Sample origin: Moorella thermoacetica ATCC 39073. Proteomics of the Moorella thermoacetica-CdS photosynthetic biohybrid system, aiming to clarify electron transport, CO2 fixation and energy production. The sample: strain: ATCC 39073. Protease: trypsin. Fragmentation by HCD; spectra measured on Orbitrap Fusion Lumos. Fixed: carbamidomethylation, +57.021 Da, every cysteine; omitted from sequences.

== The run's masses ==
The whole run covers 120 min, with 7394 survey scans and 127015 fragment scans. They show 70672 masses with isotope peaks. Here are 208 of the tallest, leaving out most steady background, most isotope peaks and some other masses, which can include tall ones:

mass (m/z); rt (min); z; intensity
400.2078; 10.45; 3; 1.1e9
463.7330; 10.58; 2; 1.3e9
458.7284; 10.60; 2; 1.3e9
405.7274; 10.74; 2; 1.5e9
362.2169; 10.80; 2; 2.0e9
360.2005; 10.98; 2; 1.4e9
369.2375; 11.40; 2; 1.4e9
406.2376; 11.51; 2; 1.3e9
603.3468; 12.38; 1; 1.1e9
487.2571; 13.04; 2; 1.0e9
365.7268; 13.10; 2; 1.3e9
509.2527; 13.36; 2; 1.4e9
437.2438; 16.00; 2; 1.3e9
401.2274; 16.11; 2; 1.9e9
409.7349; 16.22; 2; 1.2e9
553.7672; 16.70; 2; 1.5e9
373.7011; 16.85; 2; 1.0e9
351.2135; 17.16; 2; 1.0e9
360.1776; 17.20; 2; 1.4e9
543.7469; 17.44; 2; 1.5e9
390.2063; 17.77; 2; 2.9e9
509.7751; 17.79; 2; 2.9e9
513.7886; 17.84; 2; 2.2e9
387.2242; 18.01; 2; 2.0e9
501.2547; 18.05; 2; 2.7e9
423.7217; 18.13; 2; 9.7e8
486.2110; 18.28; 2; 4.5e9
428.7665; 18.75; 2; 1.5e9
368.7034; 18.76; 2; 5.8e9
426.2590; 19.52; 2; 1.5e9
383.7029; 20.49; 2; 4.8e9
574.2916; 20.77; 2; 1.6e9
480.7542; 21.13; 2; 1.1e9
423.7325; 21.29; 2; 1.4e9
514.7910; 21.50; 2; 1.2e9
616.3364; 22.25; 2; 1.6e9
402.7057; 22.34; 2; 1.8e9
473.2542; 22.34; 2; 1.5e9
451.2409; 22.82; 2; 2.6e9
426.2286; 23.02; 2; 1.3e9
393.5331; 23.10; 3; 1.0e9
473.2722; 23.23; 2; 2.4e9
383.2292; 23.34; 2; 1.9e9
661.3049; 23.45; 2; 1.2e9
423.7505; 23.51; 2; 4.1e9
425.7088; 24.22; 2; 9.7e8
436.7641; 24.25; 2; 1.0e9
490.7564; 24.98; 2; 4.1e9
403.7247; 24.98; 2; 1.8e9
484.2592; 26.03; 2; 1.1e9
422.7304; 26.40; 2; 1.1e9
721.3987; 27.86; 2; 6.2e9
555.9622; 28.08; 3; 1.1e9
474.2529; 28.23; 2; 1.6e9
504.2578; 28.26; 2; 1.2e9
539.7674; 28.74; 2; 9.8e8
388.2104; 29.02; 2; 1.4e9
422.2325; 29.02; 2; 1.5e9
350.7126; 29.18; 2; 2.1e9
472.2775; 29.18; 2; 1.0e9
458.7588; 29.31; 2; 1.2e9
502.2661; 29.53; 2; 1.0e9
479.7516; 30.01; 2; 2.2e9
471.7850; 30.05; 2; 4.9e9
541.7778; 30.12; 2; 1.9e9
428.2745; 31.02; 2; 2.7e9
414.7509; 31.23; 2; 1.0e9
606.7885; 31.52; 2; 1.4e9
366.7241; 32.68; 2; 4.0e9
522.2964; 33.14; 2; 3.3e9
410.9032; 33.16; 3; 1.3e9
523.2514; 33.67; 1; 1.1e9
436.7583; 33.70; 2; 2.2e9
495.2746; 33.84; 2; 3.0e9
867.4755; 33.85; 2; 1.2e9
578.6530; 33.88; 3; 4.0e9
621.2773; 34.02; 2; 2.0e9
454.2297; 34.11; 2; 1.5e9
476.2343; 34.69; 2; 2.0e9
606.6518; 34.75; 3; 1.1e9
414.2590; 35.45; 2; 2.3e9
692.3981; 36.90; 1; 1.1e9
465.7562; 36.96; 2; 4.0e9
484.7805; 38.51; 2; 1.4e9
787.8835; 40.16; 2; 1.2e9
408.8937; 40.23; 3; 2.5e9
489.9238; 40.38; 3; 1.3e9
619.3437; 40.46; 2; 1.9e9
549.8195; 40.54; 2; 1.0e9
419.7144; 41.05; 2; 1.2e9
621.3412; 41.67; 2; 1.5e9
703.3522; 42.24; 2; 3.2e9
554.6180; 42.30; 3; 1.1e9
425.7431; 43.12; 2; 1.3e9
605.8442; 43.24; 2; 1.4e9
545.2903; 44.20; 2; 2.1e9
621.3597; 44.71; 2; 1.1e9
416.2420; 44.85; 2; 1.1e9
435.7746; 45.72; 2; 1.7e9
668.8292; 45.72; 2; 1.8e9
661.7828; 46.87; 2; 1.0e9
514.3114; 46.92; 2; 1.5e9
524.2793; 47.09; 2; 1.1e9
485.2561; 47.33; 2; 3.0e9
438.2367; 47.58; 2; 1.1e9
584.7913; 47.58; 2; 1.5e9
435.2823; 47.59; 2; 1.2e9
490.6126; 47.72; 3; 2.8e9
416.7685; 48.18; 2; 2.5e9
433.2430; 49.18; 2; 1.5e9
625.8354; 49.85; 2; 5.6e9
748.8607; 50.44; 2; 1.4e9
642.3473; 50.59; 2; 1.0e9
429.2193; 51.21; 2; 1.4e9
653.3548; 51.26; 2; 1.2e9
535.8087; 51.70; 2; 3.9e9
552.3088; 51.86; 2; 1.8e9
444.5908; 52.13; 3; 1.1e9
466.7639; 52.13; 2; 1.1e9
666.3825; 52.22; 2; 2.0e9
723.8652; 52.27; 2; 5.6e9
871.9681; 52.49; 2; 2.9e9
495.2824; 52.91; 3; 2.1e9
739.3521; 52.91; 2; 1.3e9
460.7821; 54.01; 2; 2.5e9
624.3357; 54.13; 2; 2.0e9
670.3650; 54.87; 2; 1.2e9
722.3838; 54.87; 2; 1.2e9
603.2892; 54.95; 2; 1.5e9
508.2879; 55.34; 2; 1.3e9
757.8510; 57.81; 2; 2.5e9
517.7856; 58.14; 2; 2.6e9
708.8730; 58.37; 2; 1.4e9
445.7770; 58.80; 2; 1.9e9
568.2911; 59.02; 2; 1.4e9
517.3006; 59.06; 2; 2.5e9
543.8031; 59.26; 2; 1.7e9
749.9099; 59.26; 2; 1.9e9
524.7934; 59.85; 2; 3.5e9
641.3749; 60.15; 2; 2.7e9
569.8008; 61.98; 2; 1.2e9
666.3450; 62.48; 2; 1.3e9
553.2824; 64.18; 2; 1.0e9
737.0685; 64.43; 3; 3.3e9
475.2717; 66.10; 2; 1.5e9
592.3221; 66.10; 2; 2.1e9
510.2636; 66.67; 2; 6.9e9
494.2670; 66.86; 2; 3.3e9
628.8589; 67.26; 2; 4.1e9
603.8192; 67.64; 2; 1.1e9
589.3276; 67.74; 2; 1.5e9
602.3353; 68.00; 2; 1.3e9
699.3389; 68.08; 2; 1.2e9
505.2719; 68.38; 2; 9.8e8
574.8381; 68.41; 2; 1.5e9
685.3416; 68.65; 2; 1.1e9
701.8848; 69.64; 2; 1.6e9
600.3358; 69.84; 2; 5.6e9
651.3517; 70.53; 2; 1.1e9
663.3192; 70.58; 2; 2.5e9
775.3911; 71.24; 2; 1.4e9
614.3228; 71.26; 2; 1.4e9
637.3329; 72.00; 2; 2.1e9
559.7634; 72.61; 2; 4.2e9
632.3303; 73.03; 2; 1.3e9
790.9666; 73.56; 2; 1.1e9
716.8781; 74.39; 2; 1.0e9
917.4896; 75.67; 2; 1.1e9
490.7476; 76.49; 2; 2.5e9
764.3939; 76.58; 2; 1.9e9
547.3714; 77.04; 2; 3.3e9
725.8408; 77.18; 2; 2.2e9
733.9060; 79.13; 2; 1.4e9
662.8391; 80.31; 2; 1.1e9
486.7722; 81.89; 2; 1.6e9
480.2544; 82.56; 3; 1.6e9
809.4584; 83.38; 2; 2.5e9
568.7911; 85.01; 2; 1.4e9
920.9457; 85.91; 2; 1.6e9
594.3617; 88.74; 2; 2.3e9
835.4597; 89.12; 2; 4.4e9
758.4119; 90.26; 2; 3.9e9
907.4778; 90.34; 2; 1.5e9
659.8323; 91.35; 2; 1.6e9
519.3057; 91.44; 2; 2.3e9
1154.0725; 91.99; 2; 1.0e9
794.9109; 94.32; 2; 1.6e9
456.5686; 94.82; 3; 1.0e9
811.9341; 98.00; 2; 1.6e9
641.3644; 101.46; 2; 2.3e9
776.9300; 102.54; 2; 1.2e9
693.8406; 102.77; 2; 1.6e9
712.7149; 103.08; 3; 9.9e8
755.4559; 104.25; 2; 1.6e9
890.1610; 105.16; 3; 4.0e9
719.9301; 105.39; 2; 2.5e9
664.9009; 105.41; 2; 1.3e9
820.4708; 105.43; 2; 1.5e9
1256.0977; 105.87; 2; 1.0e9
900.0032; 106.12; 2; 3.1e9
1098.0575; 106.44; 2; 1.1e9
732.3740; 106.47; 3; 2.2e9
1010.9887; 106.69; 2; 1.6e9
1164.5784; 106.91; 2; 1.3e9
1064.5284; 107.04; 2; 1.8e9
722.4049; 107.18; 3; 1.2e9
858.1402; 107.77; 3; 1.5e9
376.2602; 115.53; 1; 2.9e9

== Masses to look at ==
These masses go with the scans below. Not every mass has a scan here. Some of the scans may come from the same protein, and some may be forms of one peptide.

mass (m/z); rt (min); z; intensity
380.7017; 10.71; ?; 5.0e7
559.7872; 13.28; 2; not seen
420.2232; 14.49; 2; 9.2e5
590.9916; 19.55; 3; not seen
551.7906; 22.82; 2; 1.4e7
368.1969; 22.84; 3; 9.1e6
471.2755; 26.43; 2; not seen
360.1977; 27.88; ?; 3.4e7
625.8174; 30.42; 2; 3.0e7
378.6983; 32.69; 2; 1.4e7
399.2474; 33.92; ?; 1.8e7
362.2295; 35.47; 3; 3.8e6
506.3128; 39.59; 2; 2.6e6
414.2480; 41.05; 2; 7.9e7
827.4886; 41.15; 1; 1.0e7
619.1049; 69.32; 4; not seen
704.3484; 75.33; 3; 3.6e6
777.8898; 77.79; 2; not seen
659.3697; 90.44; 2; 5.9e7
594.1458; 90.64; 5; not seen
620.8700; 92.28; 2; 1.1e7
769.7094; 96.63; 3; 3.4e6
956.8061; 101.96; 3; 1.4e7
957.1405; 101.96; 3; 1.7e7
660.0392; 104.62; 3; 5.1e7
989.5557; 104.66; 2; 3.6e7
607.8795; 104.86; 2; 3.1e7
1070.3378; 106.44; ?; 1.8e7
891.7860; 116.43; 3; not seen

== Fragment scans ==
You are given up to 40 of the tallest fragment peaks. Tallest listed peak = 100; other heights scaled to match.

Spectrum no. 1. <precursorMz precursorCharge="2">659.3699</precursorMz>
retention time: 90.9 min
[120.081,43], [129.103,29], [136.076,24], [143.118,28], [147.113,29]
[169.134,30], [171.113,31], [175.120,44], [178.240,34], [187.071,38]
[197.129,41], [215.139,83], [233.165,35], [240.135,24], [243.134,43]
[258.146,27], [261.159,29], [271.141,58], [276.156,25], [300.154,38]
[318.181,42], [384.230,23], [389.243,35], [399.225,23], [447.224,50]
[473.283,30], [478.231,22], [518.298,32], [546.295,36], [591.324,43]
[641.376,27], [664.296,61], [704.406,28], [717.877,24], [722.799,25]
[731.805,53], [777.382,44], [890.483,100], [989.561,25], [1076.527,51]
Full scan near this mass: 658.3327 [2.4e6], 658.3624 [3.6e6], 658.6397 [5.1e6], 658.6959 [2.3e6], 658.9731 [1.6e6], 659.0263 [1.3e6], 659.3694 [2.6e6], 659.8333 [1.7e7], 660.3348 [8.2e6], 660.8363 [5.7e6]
Fragment ions: 175.120 -> y1 +R; 591.324 -> y5; 704.406 -> y6 +L; 890.483 -> y7 +W; 989.561 -> y8 +V; 171.113 -> b2 +GL; 143.118 -> a2; 240.135 -> GTV-18 internal; 258.146 -> GTV internal; 136.076 -> imm. Y
Proposed peptide: GLGTVWLGVYPR (0.99)
Source protein: Nitroreductase (Moth_1212, Q2RJ63)
Probably co-isolated: EIGELIADAMEK/2 at m/z 659.83, with 147.113 -> y1; 243.134 -> b2; 276.156 -> y2; 300.154 -> b3; 478.231 -> y4; 664.296 -> y6; 777.382 -> y7; 1076.527 -> y10

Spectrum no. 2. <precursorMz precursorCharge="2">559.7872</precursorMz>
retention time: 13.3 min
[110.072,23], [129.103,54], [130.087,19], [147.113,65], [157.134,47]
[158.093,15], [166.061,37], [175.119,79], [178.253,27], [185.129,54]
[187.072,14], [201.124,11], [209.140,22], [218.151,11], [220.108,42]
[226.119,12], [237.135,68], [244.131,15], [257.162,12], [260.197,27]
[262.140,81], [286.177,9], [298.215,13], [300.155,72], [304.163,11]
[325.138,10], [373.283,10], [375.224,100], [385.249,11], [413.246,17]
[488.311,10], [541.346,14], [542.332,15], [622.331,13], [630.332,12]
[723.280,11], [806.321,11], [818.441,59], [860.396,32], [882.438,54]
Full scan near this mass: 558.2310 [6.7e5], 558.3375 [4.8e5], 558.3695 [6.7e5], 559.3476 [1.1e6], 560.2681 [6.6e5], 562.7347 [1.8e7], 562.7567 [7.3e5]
Fragment ions: 147.113 -> y1 +K; 260.197 -> y2 +L; 882.438 -> y7; 237.135 -> b2 +VH; 129.103 -> y1-18; 130.087 -> y1-17; 818.441 -> y7-64; 209.140 -> a2; 110.072 -> imm. H
Proposed peptide: VHPYSQM(ox)LK (0.99)
Source protein: Nitroreductase (Moth_1212, Q2RJ63)

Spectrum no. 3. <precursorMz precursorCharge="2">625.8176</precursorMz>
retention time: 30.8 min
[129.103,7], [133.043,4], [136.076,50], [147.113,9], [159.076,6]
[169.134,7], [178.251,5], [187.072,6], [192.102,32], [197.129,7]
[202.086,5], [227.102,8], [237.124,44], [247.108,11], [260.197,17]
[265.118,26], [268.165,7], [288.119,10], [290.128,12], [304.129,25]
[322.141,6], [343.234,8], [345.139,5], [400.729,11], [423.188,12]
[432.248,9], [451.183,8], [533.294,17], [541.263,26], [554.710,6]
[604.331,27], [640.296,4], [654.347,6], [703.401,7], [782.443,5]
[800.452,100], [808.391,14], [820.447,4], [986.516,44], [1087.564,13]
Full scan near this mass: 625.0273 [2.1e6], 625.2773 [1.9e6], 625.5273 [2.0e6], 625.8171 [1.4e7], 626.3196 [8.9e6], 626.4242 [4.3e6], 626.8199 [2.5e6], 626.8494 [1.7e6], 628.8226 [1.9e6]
Fragment ions: 147.113 -> y1 +K; 260.197 -> y2 +I; 432.248 -> y4 +GD; 533.294 -> y5 +T; 604.331 -> y6 +A; 703.401 -> y7 +V; 800.452 -> y8 +P; 400.729 -> y8^2+; 986.516 -> y10 +GE; 1087.564 -> y11 +T; 265.118 -> b2 +YT; 322.141 -> b3 +G; 451.183 -> b4 +E; 129.103 -> y1-18; 782.443 -> y8-18; 247.108 -> b2-18; 304.129 -> b3-18; 237.124 -> a2; 423.188 -> a4; 159.076 -> TG internal; 169.134 -> PV-28 internal; 187.072 -> GE internal; 197.129 -> PV internal; 227.102 -> EP internal; 268.165 -> PVA internal; 288.119 -> TGE internal; 345.139 -> ATGD internal; 541.263 -> PVATGD internal; 136.076 -> imm. Y
Proposed peptide: YTGEPVATGDIK (0.99)
Source protein: Nitroreductase (Moth_1212, Q2RJ63)

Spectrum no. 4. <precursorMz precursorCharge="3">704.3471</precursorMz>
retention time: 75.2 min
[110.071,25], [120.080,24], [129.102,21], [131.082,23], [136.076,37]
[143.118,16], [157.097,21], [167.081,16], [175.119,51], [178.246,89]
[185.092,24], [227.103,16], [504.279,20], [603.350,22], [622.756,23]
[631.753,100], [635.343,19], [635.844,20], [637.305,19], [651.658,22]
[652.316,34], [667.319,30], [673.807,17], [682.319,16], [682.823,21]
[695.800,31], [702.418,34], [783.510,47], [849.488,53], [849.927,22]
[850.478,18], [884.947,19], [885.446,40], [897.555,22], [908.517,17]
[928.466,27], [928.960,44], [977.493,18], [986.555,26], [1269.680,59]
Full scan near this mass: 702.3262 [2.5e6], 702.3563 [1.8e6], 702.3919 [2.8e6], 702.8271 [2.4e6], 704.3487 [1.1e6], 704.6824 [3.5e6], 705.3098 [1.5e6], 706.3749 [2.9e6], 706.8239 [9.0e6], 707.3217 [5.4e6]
Fragment ions: 175.119 -> y1 +R; 504.279 -> y4 +ITD; 603.350 -> y5 +V; 702.418 -> y6 +V; 849.488 -> y7 +F; 986.555 -> y8 +H; 1269.680 -> y10 +PW; 635.343 -> y10^2+; 884.947 -> y15^2+; 928.466 -> y16^2+ +S; 651.658 -> y17^3+ +P; 131.082 -> a2; 110.071 -> imm. H; 120.080 -> imm. F; 635.844 -> y10^2+ iso1; 885.446 -> y15^2+ iso1; 928.960 -> y16^2+ iso1
Proposed peptide: SAPSAGNEQPWHFVVITDR (0.99)
Source protein: Nitroreductase (Moth_1212, Q2RJ63)

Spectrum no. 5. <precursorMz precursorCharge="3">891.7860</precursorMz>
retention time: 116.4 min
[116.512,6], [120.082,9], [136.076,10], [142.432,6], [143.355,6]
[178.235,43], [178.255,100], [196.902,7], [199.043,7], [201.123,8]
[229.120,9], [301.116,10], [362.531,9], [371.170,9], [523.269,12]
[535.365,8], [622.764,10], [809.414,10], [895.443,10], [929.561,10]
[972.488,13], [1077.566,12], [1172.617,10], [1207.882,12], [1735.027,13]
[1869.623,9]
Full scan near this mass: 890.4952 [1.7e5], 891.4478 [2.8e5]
Fragment ions: none made
Proposed peptide: no reliable match

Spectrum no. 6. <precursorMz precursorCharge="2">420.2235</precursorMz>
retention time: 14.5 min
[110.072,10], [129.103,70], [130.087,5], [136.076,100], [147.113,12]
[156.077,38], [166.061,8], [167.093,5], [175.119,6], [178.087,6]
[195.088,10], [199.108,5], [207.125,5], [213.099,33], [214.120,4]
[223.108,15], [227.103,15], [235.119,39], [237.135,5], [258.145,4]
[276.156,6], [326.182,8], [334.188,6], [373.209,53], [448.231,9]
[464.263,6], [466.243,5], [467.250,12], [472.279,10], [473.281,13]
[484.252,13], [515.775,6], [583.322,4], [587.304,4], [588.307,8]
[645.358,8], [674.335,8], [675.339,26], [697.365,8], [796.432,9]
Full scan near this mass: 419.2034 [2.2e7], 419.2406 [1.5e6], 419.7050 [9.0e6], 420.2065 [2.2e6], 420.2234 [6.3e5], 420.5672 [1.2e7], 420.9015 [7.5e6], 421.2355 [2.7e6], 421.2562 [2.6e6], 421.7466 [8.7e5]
Fragment ions: none made
Proposed peptide: unknown

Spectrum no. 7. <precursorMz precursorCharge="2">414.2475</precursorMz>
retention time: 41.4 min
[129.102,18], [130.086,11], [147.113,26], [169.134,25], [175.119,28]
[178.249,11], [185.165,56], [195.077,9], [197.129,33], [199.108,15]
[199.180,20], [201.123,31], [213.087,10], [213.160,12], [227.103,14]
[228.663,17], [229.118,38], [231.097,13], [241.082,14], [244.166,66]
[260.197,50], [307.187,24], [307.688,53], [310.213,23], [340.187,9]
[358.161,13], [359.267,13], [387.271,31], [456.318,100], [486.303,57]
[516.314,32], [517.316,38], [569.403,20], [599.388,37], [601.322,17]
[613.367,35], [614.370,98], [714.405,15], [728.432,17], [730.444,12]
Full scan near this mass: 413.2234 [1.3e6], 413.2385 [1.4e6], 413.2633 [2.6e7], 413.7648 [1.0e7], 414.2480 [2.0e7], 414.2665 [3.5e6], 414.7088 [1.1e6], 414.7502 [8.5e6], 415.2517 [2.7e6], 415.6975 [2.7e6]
Fragment ions: 147.113 -> y1 +K; 260.197 -> y2 +L; 359.267 -> y3 +V; 456.318 -> y4 +P; 228.663 -> y4^2+; 569.403 -> y5 +L; 129.102 -> y1-18; 130.086 -> y1-17; 241.082 -> b2-18; 231.097 -> a2; 310.213 -> LPV internal; 340.187 -> ELP internal
Proposed peptide: EELPVLK (0.90)

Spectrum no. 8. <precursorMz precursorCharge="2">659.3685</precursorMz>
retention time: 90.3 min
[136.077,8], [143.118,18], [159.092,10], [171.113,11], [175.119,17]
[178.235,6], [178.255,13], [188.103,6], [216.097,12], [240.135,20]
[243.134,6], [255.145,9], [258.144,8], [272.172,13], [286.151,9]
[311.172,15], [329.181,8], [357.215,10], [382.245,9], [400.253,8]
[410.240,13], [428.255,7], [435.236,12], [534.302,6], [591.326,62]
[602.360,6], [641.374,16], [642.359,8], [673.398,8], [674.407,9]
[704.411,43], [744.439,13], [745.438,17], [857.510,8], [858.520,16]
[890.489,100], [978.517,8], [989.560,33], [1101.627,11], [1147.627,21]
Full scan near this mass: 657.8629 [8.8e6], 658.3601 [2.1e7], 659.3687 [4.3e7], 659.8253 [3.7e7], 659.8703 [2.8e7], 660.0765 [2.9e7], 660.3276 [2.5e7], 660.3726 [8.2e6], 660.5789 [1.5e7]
Same precursor as scan 1. The peaks in common include that scan's b2, y1, y5, y6, y7 and y8.
Fragment ions: 175.119 -> y1 +R; 272.172 -> y2 +P; 435.236 -> y3 +Y; 534.302 -> y4 +V; 591.326 -> y5 +G; 704.411 -> y6 +L; 890.489 -> y7 +W; 989.560 -> y8 +V; 1147.627 -> y10 +GT; 171.113 -> b2 +GL; 329.181 -> b4 +GT; 428.255 -> b5 +V; 255.145 -> y2-17; 311.172 -> b4-18; 410.240 -> b5-18; 143.118 -> a2; 400.253 -> a5; 240.135 -> GTV-18 internal; 258.144 -> GTV internal; 136.077 -> imm. Y; 159.092 -> imm. W
Proposed peptide: GLGTVWLGVYPR (0.99)
Source protein: Nitroreductase (Moth_1212, Q2RJ63)

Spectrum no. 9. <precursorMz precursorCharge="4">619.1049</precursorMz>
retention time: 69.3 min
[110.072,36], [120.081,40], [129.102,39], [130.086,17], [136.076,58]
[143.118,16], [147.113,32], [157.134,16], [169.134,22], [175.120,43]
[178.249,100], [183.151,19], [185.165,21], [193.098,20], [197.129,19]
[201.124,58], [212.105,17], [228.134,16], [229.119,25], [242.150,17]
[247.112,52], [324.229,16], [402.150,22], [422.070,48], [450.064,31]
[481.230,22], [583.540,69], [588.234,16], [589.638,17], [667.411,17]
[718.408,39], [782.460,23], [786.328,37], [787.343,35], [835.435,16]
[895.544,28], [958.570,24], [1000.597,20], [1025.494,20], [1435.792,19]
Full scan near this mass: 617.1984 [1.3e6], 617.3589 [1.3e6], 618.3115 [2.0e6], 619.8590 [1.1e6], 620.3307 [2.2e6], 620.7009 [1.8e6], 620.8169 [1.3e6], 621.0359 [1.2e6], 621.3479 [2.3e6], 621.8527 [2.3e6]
Fragment ions: none made
Proposed peptide: not identified

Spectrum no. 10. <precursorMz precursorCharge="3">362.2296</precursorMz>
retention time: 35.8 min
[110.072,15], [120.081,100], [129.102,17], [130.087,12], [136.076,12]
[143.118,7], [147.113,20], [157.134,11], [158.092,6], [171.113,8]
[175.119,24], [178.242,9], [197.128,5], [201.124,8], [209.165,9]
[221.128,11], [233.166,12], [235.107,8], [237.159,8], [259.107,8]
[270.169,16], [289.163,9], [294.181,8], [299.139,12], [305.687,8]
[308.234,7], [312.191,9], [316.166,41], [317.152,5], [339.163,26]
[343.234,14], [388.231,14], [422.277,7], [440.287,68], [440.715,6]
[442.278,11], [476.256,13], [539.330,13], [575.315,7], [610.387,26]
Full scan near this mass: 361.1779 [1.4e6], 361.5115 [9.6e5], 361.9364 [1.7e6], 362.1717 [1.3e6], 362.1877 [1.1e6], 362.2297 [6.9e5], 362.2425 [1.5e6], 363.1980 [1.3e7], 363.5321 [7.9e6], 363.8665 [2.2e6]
Fragment ions: none made
Proposed peptide: not identified

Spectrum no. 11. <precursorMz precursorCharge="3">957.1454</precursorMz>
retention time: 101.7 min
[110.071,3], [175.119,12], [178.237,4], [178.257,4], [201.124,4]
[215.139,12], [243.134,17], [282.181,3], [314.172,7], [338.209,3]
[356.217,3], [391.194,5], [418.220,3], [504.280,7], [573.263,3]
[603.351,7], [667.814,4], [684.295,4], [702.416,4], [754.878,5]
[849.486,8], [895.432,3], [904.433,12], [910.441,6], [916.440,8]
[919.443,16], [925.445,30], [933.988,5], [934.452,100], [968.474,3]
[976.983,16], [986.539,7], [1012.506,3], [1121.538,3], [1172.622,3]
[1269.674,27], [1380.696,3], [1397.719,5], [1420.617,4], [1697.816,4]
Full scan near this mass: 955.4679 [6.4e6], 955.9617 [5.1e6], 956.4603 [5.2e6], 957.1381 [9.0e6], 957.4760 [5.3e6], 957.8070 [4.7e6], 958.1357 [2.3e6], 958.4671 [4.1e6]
Fragment ions: 175.119 -> y1 +R; 391.194 -> y3 +TD; 504.280 -> y4 +I; 603.351 -> y5 +V; 702.416 -> y6 +V; 849.486 -> y7 +F; 986.539 -> y8 +H; 1172.622 -> y9 +W; 1269.674 -> y10 +P; 1397.719 -> y11 +Q; 976.983 -> y17^2+; 1012.506 -> y18^2+ +A; 1121.538 -> y20^2+ +MS; 243.134 -> b2 +EL; 356.217 -> b3 +L; 916.440 -> b9; 1380.696 -> y11-17; 754.878 -> y12-18^2+; 919.443 -> y16-18^2+; 968.474 -> y17-17^2+; 338.209 -> b3-18; 215.139 -> a2; 314.172 -> LEA internal; 110.071 -> imm. H
Proposed peptide: ELLEAAMSAPSAGNEQPWHFVVITDR isolated at M+1 (0.90)
Source protein: Nitroreductase (Moth_1212, Q2RJ63)

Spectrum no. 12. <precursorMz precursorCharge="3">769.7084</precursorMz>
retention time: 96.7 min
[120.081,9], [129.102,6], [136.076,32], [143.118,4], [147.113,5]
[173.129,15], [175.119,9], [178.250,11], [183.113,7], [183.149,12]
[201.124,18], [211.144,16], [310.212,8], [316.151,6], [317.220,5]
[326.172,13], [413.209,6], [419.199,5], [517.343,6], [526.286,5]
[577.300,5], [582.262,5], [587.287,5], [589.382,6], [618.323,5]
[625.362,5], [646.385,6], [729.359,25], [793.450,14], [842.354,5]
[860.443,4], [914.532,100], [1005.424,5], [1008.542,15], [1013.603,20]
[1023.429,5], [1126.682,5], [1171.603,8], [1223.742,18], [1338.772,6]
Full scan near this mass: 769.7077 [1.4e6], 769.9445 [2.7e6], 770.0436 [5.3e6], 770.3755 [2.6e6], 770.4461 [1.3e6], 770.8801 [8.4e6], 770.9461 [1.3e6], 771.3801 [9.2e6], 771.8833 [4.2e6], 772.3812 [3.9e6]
Fragment ions: none made
Proposed peptide: not identified
Seems to contain ions of: SIDPIVPLDISITR/2 at m/z 769.94, with 175.119 -> y1; 201.124 -> b2; 316.151 -> b3; 526.286 -> b5; 914.532 -> y8; 1013.603 -> y9; 1126.682 -> y10; 1223.742 -> y11

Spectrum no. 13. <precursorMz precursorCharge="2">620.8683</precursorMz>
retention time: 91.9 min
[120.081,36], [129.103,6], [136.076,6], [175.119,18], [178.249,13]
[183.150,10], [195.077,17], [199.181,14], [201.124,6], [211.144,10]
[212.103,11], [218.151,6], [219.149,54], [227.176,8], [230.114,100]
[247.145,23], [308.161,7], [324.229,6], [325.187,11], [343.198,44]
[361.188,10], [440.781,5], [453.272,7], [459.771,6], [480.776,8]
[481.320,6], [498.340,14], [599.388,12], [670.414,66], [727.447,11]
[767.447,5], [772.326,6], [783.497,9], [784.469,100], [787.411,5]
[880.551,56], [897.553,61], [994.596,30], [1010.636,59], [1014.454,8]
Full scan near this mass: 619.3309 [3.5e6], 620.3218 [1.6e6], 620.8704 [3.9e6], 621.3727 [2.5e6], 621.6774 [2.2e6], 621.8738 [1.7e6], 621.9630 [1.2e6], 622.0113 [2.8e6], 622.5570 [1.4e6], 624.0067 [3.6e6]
Fragment ions: 218.151 -> y2 +AK; 670.414 -> y6; 783.497 -> y7 +L; 880.551 -> y8 +P; 440.781 -> y8^2+; 994.596 -> y9 +N; 247.145 -> b2 +FV; 361.188 -> b3 +N; 129.103 -> y1-18; 201.124 -> y2-17; 219.149 -> a2; 324.229 -> LPL internal; 325.187 -> NPL internal; 453.272 -> PLLE internal; 120.081 -> imm. F
Proposed peptide: FVNPLPLLEAK (0.99)
Source protein: Cysteine-rich domain-containing protein (Moth_0810, Q2RKB1)

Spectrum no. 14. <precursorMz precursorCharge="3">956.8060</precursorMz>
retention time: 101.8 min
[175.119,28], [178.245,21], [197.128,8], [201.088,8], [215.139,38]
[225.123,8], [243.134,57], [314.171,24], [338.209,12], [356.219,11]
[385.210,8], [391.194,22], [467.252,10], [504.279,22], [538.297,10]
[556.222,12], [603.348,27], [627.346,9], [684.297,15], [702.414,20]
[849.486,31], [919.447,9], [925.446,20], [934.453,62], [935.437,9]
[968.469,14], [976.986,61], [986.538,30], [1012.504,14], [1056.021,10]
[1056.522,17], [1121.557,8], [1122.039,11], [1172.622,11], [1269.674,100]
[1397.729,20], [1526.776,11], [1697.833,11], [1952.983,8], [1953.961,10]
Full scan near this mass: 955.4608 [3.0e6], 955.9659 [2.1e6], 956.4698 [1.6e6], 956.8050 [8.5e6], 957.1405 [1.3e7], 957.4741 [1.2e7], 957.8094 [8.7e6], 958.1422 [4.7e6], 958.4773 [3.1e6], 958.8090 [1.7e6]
Relative to scan 4, the neutral mass is about 757.38 Da heavier. Recurring here: scan 4's y1, y4, y5, y6, y7, y8 and y10.
Fragment ions: 175.119 -> y1 +R; 391.194 -> y3 +TD; 504.279 -> y4 +I; 603.348 -> y5 +V; 702.414 -> y6 +V; 849.486 -> y7 +F; 986.538 -> y8 +H; 1172.622 -> y9 +W; 1269.674 -> y10 +P; 1397.729 -> y11 +Q; 1526.776 -> y12 +E; 1697.833 -> y14 +GN; 1952.983 -> y17 +PSA; 976.986 -> y17^2+; 1012.504 -> y18^2+ +A; 1056.021 -> y19^2+ +S; 243.134 -> b2 +EL; 356.219 -> b3 +L; 919.447 -> y16-18^2+; 968.469 -> y17-17^2+; 225.123 -> b2-18; 338.209 -> b3-18; 467.252 -> b4-18; 215.139 -> a2; 201.088 -> EA internal; 314.171 -> LEA internal; 385.210 -> LEAA internal; 1056.522 -> y19^2+ iso1
Proposed peptide: ELLEAAMSAPSAGNEQPWHFVVITDR (0.99)
Source protein: Nitroreductase (Moth_1212, Q2RJ63)

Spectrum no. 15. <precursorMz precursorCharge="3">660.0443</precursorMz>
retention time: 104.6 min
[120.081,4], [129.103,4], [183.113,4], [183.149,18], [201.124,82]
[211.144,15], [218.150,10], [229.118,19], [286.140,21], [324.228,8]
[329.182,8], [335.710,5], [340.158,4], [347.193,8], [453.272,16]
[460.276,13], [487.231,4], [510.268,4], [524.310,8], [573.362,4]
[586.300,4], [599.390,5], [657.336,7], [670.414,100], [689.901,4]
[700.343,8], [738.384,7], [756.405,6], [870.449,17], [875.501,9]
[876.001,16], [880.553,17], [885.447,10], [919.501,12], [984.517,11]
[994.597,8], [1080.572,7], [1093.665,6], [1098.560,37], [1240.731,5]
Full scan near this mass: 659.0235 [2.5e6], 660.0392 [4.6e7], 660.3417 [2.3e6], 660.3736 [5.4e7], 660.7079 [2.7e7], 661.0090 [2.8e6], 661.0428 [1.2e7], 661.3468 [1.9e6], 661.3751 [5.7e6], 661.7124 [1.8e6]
Against scan 13, the neutral mass is about 737.39 Da heavier. Recurring here: that scan's y2, y6, y8 and y9. Shifted by that mass: scan 13's b2 to 984.517 (b9 here), b3 to 1098.560 (b10 here).
Fragment ions: 218.150 -> y2 +AK; 347.193 -> y3 +E; 460.276 -> y4 +L; 573.362 -> y5 +L; 670.414 -> y6 +P; 335.710 -> y6^2+; 880.553 -> y8 +PL; 994.597 -> y9 +N; 1093.665 -> y10 +V; 1240.731 -> y11 +F; 875.501 -> y16^2+; 229.118 -> b2 +DL; 286.140 -> b3 +G; 738.384 -> b7; 885.447 -> b8 +F; 984.517 -> b9 +V; 1098.560 -> b10 +N; 129.103 -> y1-18; 329.182 -> y3-18; 201.124 -> a2; 183.149 -> PL-28 internal; 211.144 -> PL internal; 324.228 -> LPL internal; 453.272 -> PLLE internal; 487.231 -> TTHF internal; 524.310 -> PLLEA internal; 120.081 -> imm. F; 876.001 -> y16^2+ iso1
Proposed peptide: DLGLTTHFVNPLPLLEAK (0.90)
Source protein: Cysteine-rich domain-containing protein (Moth_0810, Q2RKB1)

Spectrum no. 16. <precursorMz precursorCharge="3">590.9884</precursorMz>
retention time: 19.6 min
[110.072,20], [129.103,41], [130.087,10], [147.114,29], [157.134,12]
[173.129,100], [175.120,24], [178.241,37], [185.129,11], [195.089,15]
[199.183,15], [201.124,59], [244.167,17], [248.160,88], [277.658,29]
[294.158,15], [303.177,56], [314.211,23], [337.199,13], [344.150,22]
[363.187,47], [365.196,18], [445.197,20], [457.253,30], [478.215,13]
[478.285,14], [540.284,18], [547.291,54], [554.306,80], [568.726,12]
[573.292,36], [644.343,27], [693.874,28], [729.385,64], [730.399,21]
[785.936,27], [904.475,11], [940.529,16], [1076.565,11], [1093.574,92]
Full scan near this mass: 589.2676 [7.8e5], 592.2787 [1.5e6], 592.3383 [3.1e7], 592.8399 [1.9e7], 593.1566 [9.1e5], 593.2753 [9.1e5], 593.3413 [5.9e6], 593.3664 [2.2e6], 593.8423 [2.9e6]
Fragment ions: 175.120 -> y1 +R; 457.253 -> y4 +PAN; 554.306 -> y5 +P; 277.658 -> y5^2+; 1093.574 -> y10; 547.291 -> y10^2+; 644.343 -> y12^2+ +GH; 693.874 -> y13^2+ +V; 729.385 -> y14^2+ +A; 785.936 -> y15^2+ +I; 201.124 -> b2 +SL; 314.211 -> b3 +I; 1076.565 -> y10-17; 173.129 -> a2; 157.134 -> IA-28 internal; 185.129 -> IA internal; 195.089 -> GH internal; 294.158 -> VGH internal; 365.196 -> AVGH internal; 110.072 -> imm. H
Proposed peptide: SLIAVGHPAENKPPANR (0.90)
Source protein: Nitroreductase (Moth_1212, Q2RJ63)

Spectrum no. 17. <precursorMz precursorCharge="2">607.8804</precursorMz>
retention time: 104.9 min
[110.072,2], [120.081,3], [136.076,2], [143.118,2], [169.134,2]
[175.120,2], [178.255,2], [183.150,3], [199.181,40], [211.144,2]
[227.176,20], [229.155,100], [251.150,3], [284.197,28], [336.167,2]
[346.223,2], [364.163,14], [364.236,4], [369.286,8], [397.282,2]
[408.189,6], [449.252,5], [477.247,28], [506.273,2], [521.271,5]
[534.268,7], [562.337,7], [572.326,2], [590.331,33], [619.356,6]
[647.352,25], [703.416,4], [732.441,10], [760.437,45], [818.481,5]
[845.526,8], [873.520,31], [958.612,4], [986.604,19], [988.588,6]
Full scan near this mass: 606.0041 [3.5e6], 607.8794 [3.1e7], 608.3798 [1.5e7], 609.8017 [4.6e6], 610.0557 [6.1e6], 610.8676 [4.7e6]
Fragment ions: 229.155 -> y2 +PL; 818.481 -> y7; 988.588 -> y9 +GL; 227.176 -> b2 +LL; 284.197 -> b3 +G; 397.282 -> b4 +L; 760.437 -> b7 +PEH; 873.520 -> b8 +I; 986.604 -> b9 +I; 211.144 -> y2-18; 703.416 -> y6-18; 199.181 -> a2; 369.286 -> a4; 732.441 -> a7; 845.526 -> a8; 958.612 -> a9; 251.150 -> HI internal; 364.163 -> PEH internal; 364.236 -> HII internal; 477.247 -> LPEH internal; 590.331 -> PEHII internal; 110.072 -> imm. H
Proposed peptide: LLGLPEHIIPL (0.99)
Source protein: Nitroreductase (Moth_1212, Q2RJ63)

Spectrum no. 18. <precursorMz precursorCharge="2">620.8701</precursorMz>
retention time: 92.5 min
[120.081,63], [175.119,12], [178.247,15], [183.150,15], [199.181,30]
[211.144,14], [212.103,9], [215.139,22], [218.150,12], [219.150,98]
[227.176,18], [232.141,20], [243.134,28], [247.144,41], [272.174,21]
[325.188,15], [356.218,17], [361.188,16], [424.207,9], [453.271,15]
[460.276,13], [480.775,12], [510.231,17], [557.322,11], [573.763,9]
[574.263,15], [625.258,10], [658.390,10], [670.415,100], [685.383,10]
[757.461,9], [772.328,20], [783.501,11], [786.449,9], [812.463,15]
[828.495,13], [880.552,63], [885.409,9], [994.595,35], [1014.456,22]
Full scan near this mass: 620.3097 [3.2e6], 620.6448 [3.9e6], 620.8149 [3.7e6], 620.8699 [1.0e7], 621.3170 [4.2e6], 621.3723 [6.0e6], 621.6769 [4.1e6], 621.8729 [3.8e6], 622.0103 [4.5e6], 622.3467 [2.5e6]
The same precursor as scan 13. The peaks in common include scan 13's b2, b3, y2, y6, y7, y8 and y9.
Fragment ions: 218.150 -> y2 +AK; 460.276 -> y4 +LE; 670.415 -> y6 +PL; 783.501 -> y7 +L; 880.552 -> y8 +P; 994.595 -> y9 +N; 247.144 -> b2 +FV; 361.188 -> b3 +N; 219.150 -> a2; 183.150 -> PL-28 internal; 199.181 -> LL-28 internal; 211.144 -> PL internal; 212.103 -> NP internal; 215.139 -> LE-28 internal; 227.176 -> LL internal; 243.134 -> LE internal; 325.188 -> NPL internal; 356.218 -> LLE internal; 453.271 -> PLLE internal; 120.081 -> imm. F
Proposed peptide: FVNPLPLLEAK (0.99)
Source protein: Cysteine-rich domain-containing protein (Moth_0810, Q2RKB1)

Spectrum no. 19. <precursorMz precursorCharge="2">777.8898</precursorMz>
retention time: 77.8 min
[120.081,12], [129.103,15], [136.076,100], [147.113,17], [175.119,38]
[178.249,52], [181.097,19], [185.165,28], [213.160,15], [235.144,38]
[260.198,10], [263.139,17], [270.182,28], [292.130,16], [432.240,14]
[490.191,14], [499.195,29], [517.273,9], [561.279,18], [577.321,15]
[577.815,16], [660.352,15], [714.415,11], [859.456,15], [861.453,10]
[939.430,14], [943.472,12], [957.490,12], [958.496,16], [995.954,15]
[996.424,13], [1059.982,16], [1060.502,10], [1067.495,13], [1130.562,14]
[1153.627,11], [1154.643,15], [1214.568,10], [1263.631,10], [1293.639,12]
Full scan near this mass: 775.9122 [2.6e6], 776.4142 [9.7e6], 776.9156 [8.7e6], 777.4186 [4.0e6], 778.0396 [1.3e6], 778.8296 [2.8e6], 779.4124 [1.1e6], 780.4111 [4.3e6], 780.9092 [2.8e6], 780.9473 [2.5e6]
Fragment ions: none made
Proposed peptide: unassigned

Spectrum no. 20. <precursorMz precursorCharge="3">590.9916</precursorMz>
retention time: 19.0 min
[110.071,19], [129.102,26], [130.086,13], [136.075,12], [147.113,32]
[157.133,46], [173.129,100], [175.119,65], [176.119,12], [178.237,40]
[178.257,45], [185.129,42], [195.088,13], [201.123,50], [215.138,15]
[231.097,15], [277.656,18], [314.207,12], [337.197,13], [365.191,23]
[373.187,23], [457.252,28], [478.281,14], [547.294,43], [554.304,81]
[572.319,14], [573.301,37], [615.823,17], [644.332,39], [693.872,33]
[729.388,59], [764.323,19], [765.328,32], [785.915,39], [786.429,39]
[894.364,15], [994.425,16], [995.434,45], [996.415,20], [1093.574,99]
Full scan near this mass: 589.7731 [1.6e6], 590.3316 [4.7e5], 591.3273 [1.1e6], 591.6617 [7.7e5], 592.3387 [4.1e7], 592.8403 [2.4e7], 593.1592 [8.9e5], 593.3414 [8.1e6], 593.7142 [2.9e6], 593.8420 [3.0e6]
Same precursor as scan 16. Shared peaks include that scan's y4, y5, y5^2+, y10, y10^2+, y12^2+, y13^2+ and y14^2+.
Fragment ions: 175.119 -> y1 +R; 457.252 -> y4 +PAN; 554.304 -> y5 +P; 277.656 -> y5^2+; 1093.574 -> y10; 547.294 -> y10^2+; 615.823 -> y11^2+ +H; 644.332 -> y12^2+ +G; 693.872 -> y13^2+ +V; 729.388 -> y14^2+ +A; 201.123 -> b2 +SL; 314.207 -> b3 +I; 173.129 -> a2; 157.133 -> IA-28 internal; 185.129 -> IA internal; 195.088 -> GH internal; 365.191 -> AVGH internal; 110.071 -> imm. H
Proposed peptide: SLIAVGHPAENKPPANR (0.99)
Source protein: Nitroreductase (Moth_1212, Q2RJ63)

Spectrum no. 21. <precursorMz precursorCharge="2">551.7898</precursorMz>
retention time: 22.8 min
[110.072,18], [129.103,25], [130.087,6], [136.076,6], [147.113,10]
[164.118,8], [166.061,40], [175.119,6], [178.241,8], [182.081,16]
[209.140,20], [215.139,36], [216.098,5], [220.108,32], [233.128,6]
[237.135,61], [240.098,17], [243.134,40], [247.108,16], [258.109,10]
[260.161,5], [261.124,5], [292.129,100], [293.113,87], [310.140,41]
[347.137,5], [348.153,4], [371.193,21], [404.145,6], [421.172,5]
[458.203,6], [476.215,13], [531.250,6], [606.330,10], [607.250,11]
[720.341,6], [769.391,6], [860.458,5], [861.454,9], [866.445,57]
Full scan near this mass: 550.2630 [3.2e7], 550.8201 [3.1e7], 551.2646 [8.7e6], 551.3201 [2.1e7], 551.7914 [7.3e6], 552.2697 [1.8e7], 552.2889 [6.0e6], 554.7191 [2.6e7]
Relative to scan 2, the neutral mass is about 15.99 Da lighter. The peaks in common include scan 2's b2 and y1. Shifted by that mass: that scan's y7 to 866.445.
Fragment ions: 147.113 -> y1 +K; 606.330 -> y5; 769.391 -> y6 +Y; 866.445 -> y7 +P; 237.135 -> b2 +VH; 129.103 -> y1-18; 130.087 -> y1-17; 209.140 -> a2; 347.137 -> SQM internal; 348.153 -> PYS internal; 476.215 -> PYSQ internal; 720.341 -> PYSQML internal; 110.072 -> imm. H; 136.076 -> imm. Y
Proposed peptide: VHPYSQMLK (0.99)
Source protein: Nitroreductase (Moth_1212, Q2RJ63)

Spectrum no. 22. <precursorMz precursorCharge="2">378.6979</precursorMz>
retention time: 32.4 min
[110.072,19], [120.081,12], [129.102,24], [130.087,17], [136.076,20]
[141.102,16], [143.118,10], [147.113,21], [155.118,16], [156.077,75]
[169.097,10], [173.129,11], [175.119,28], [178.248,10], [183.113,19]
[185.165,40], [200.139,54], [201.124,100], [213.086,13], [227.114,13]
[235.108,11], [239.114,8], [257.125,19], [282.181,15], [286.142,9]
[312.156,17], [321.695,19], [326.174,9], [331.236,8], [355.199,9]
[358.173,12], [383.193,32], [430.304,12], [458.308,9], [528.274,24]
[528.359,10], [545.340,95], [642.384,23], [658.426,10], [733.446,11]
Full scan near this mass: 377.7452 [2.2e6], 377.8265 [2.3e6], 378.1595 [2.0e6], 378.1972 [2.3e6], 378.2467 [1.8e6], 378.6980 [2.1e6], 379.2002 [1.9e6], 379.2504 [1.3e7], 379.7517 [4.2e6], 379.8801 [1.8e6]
Fragment ions: 156.077 -> y1 +H; 257.125 -> y2 +T; 358.173 -> y3 +T; 528.274 -> y5 +GL; 286.142 -> b3 +DLG; 239.114 -> y2-18; 201.124 -> a2; 110.072 -> imm. H
Proposed peptide: DLGLTTH (0.98)
Source protein: Cysteine-rich domain-containing protein (Moth_0810, Q2RKB1)

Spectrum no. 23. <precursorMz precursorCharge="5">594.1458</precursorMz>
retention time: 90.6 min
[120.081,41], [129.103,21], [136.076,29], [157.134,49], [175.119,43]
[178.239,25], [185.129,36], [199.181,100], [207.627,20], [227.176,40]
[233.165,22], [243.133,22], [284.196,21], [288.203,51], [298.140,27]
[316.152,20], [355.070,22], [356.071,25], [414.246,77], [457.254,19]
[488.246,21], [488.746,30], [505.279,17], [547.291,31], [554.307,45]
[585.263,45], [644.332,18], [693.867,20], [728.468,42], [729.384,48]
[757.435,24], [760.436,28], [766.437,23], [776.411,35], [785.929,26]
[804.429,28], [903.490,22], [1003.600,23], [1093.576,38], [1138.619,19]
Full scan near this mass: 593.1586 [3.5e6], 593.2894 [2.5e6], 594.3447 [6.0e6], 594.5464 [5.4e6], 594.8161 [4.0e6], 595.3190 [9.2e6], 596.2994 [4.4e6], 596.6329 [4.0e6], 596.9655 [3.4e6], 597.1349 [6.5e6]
Against scan 20, this peptide measures about 1195.74 Da heavier. Recurring here: scan 20's y1, y4, y5, y10, y10^2+, y12^2+, y13^2+ and y14^2+.
Fragment ions: 175.119 -> y1 +R; 457.254 -> y4 +PAN; 554.307 -> y5 +P; 1093.576 -> y10; 547.291 -> y10^2+; 644.332 -> y12^2+ +GH; 693.867 -> y13^2+ +V; 729.384 -> y14^2+ +A; 785.929 -> y15^2+ +I; 227.176 -> b2 +LL; 284.196 -> b3 +G; 760.436 -> b7; 199.181 -> a2; 298.140 -> PAE internal
Proposed peptide: LLGLPEHIIPLSLIAVGHPAENKPPANR (0.90)
Source protein: Nitroreductase (Moth_1212, Q2RJ63)

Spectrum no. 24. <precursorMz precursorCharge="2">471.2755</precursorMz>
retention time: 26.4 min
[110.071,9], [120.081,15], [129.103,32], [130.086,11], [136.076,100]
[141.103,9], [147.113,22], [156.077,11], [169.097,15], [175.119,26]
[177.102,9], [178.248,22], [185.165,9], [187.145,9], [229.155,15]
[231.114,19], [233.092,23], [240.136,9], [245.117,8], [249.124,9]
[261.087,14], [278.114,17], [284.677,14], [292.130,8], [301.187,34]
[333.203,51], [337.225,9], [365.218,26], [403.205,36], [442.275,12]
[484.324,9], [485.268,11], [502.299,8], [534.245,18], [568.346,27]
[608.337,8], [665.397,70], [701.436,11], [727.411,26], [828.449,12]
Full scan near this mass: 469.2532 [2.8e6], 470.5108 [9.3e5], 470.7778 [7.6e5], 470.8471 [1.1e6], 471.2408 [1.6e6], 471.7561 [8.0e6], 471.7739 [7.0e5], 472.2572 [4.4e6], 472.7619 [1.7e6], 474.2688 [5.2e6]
Fragment ions: 175.119 -> y1 +R; 484.324 -> y4 +PLV; 727.411 -> y7 +GGE; 828.449 -> y8 +T; 187.145 -> a2
Proposed peptide: LTGGEPLVR (0.80) or something else (0.20)
Source protein: GTP 3',8-cyclase (moaA, Q2RGL2), if the peptide is right

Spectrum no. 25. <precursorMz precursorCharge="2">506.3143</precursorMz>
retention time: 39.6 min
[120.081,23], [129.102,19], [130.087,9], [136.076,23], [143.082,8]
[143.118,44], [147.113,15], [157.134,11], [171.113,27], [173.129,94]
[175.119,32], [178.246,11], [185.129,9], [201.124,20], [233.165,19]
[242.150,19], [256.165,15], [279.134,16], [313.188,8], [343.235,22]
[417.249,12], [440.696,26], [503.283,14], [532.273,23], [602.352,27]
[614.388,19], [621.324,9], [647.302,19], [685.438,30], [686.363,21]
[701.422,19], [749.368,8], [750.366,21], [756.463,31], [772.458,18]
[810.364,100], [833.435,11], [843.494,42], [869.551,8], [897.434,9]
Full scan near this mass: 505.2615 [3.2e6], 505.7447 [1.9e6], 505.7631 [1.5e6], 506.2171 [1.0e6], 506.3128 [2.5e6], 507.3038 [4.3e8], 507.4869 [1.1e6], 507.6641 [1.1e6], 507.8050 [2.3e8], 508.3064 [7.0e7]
Fragment ions: 147.113 -> y1 +K; 343.235 -> y3 +PV; 614.388 -> y6 +GLT; 756.463 -> y8 +AA; 869.551 -> y9 +L; 143.082 -> b2 +AA; 256.165 -> b3 +L; 129.102 -> y1-18; 130.087 -> y1-17
Proposed peptide: AALAAGLTPVK (0.90)
Source protein: GTP 3',8-cyclase (moaA, Q2RGL2)
Probably co-isolated: AVAAVVENLK/2 at m/z 507.30, with 171.113 -> b2; 242.150 -> b3; 313.188 -> b4; 503.283 -> y4; 602.352 -> y5; 701.422 -> y6; 772.458 -> y7; 843.494 -> y8

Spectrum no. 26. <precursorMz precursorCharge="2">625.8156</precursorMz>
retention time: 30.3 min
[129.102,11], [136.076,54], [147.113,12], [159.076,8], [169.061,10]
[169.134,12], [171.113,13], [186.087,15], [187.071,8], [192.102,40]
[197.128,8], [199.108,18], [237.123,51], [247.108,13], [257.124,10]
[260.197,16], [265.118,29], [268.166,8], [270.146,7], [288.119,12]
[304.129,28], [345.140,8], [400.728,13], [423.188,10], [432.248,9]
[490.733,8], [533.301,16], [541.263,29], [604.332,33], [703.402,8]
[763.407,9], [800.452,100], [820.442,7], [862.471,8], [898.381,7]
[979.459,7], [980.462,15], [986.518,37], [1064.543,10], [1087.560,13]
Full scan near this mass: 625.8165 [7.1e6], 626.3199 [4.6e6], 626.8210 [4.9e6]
Same precursor as scan 3. Shared peaks include that scan's y4, y5, y6, y7, y8, y8^2+, y10 and y11.
Fragment ions: 147.113 -> y1 +K; 260.197 -> y2 +I; 432.248 -> y4 +GD; 533.301 -> y5 +T; 604.332 -> y6 +A; 703.402 -> y7 +V; 800.452 -> y8 +P; 400.728 -> y8^2+; 986.518 -> y10 +GE; 1087.560 -> y11 +T; 265.118 -> b2 +YT; 129.102 -> y1-18; 247.108 -> b2-18; 304.129 -> b3-18; 237.123 -> a2; 159.076 -> TG internal; 169.061 -> GE-18 internal; 169.134 -> PV-28 internal; 171.113 -> VA internal; 187.071 -> GE internal; 197.128 -> PV internal; 268.166 -> PVA internal; 288.119 -> TGE internal; 345.140 -> ATGD internal; 541.263 -> PVATGD internal; 136.076 -> imm. Y
Proposed peptide: YTGEPVATGDIK (0.99)
Source protein: Nitroreductase (Moth_1212, Q2RJ63)

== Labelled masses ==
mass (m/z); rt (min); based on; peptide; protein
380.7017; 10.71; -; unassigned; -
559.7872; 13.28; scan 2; VHPYSQM(ox)LK; Nitroreductase (Q2RJ63)
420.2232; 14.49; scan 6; unassigned; -
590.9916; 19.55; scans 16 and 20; SLIAVGHPAENKPPANR; Nitroreductase (Q2RJ63)
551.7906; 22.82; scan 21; VHPYSQMLK; Nitroreductase (Q2RJ63)
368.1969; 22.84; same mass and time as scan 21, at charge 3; VHPYSQMLK; Nitroreductase (Q2RJ63)
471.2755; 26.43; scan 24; LTGGEPLVR (uncertain); moaA, if the peptide is right
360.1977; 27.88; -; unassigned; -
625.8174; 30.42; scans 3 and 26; YTGEPVATGDIK; Nitroreductase (Q2RJ63)
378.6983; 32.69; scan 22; DLGLTTH; Cysteine-rich domain-containing protein (Q2RKB1)
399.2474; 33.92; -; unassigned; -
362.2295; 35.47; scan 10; unassigned; -
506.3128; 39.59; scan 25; AALAAGLTPVK; moaA
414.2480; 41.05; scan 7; EELPVLK; -
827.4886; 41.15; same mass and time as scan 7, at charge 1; EELPVLK; -
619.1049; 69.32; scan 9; unassigned; -
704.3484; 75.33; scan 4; SAPSAGNEQPWHFVVITDR; Nitroreductase (Q2RJ63)
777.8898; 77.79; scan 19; unassigned; -
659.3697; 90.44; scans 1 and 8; GLGTVWLGVYPR; Nitroreductase (Q2RJ63)
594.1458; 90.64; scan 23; LLGLPEHIIPLSLIAVGHPAENKPPANR; Nitroreductase (Q2RJ63)
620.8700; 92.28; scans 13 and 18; FVNPLPLLEAK; Cysteine-rich domain-containing protein (Q2RKB1)
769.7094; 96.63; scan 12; unassigned; -
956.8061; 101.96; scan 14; ELLEAAMSAPSAGNEQPWHFVVITDR; Nitroreductase (Q2RJ63)
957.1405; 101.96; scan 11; ELLEAAMSAPSAGNEQPWHFVVITDR isolated at M+1; Nitroreductase (Q2RJ63)
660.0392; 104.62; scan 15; DLGLTTHFVNPLPLLEAK; Cysteine-rich domain-containing protein (Q2RKB1)
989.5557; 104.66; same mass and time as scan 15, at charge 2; DLGLTTHFVNPLPLLEAK; Cysteine-rich domain-containing protein (Q2RKB1)
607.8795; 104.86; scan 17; LLGLPEHIIPL; Nitroreductase (Q2RJ63)
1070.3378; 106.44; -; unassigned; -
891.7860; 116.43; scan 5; unassigned; -

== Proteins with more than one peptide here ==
- Scans 1, 2, 3, 4, 8, 11, 14, 16, 17, 20, 21, 23 and 26: 8 peptides of Nitroreductase (Moth_1212, Q2RJ63). These scans cover residues 17-54, 63-71, 111-122 and 132-159 of its 176 residues.
- Scans 13, 15, 18 and 22: 3 peptides of Cysteine-rich domain-containing protein (Moth_0810, Q2RKB1). These scans cover residues 269-286 of its 299 residues.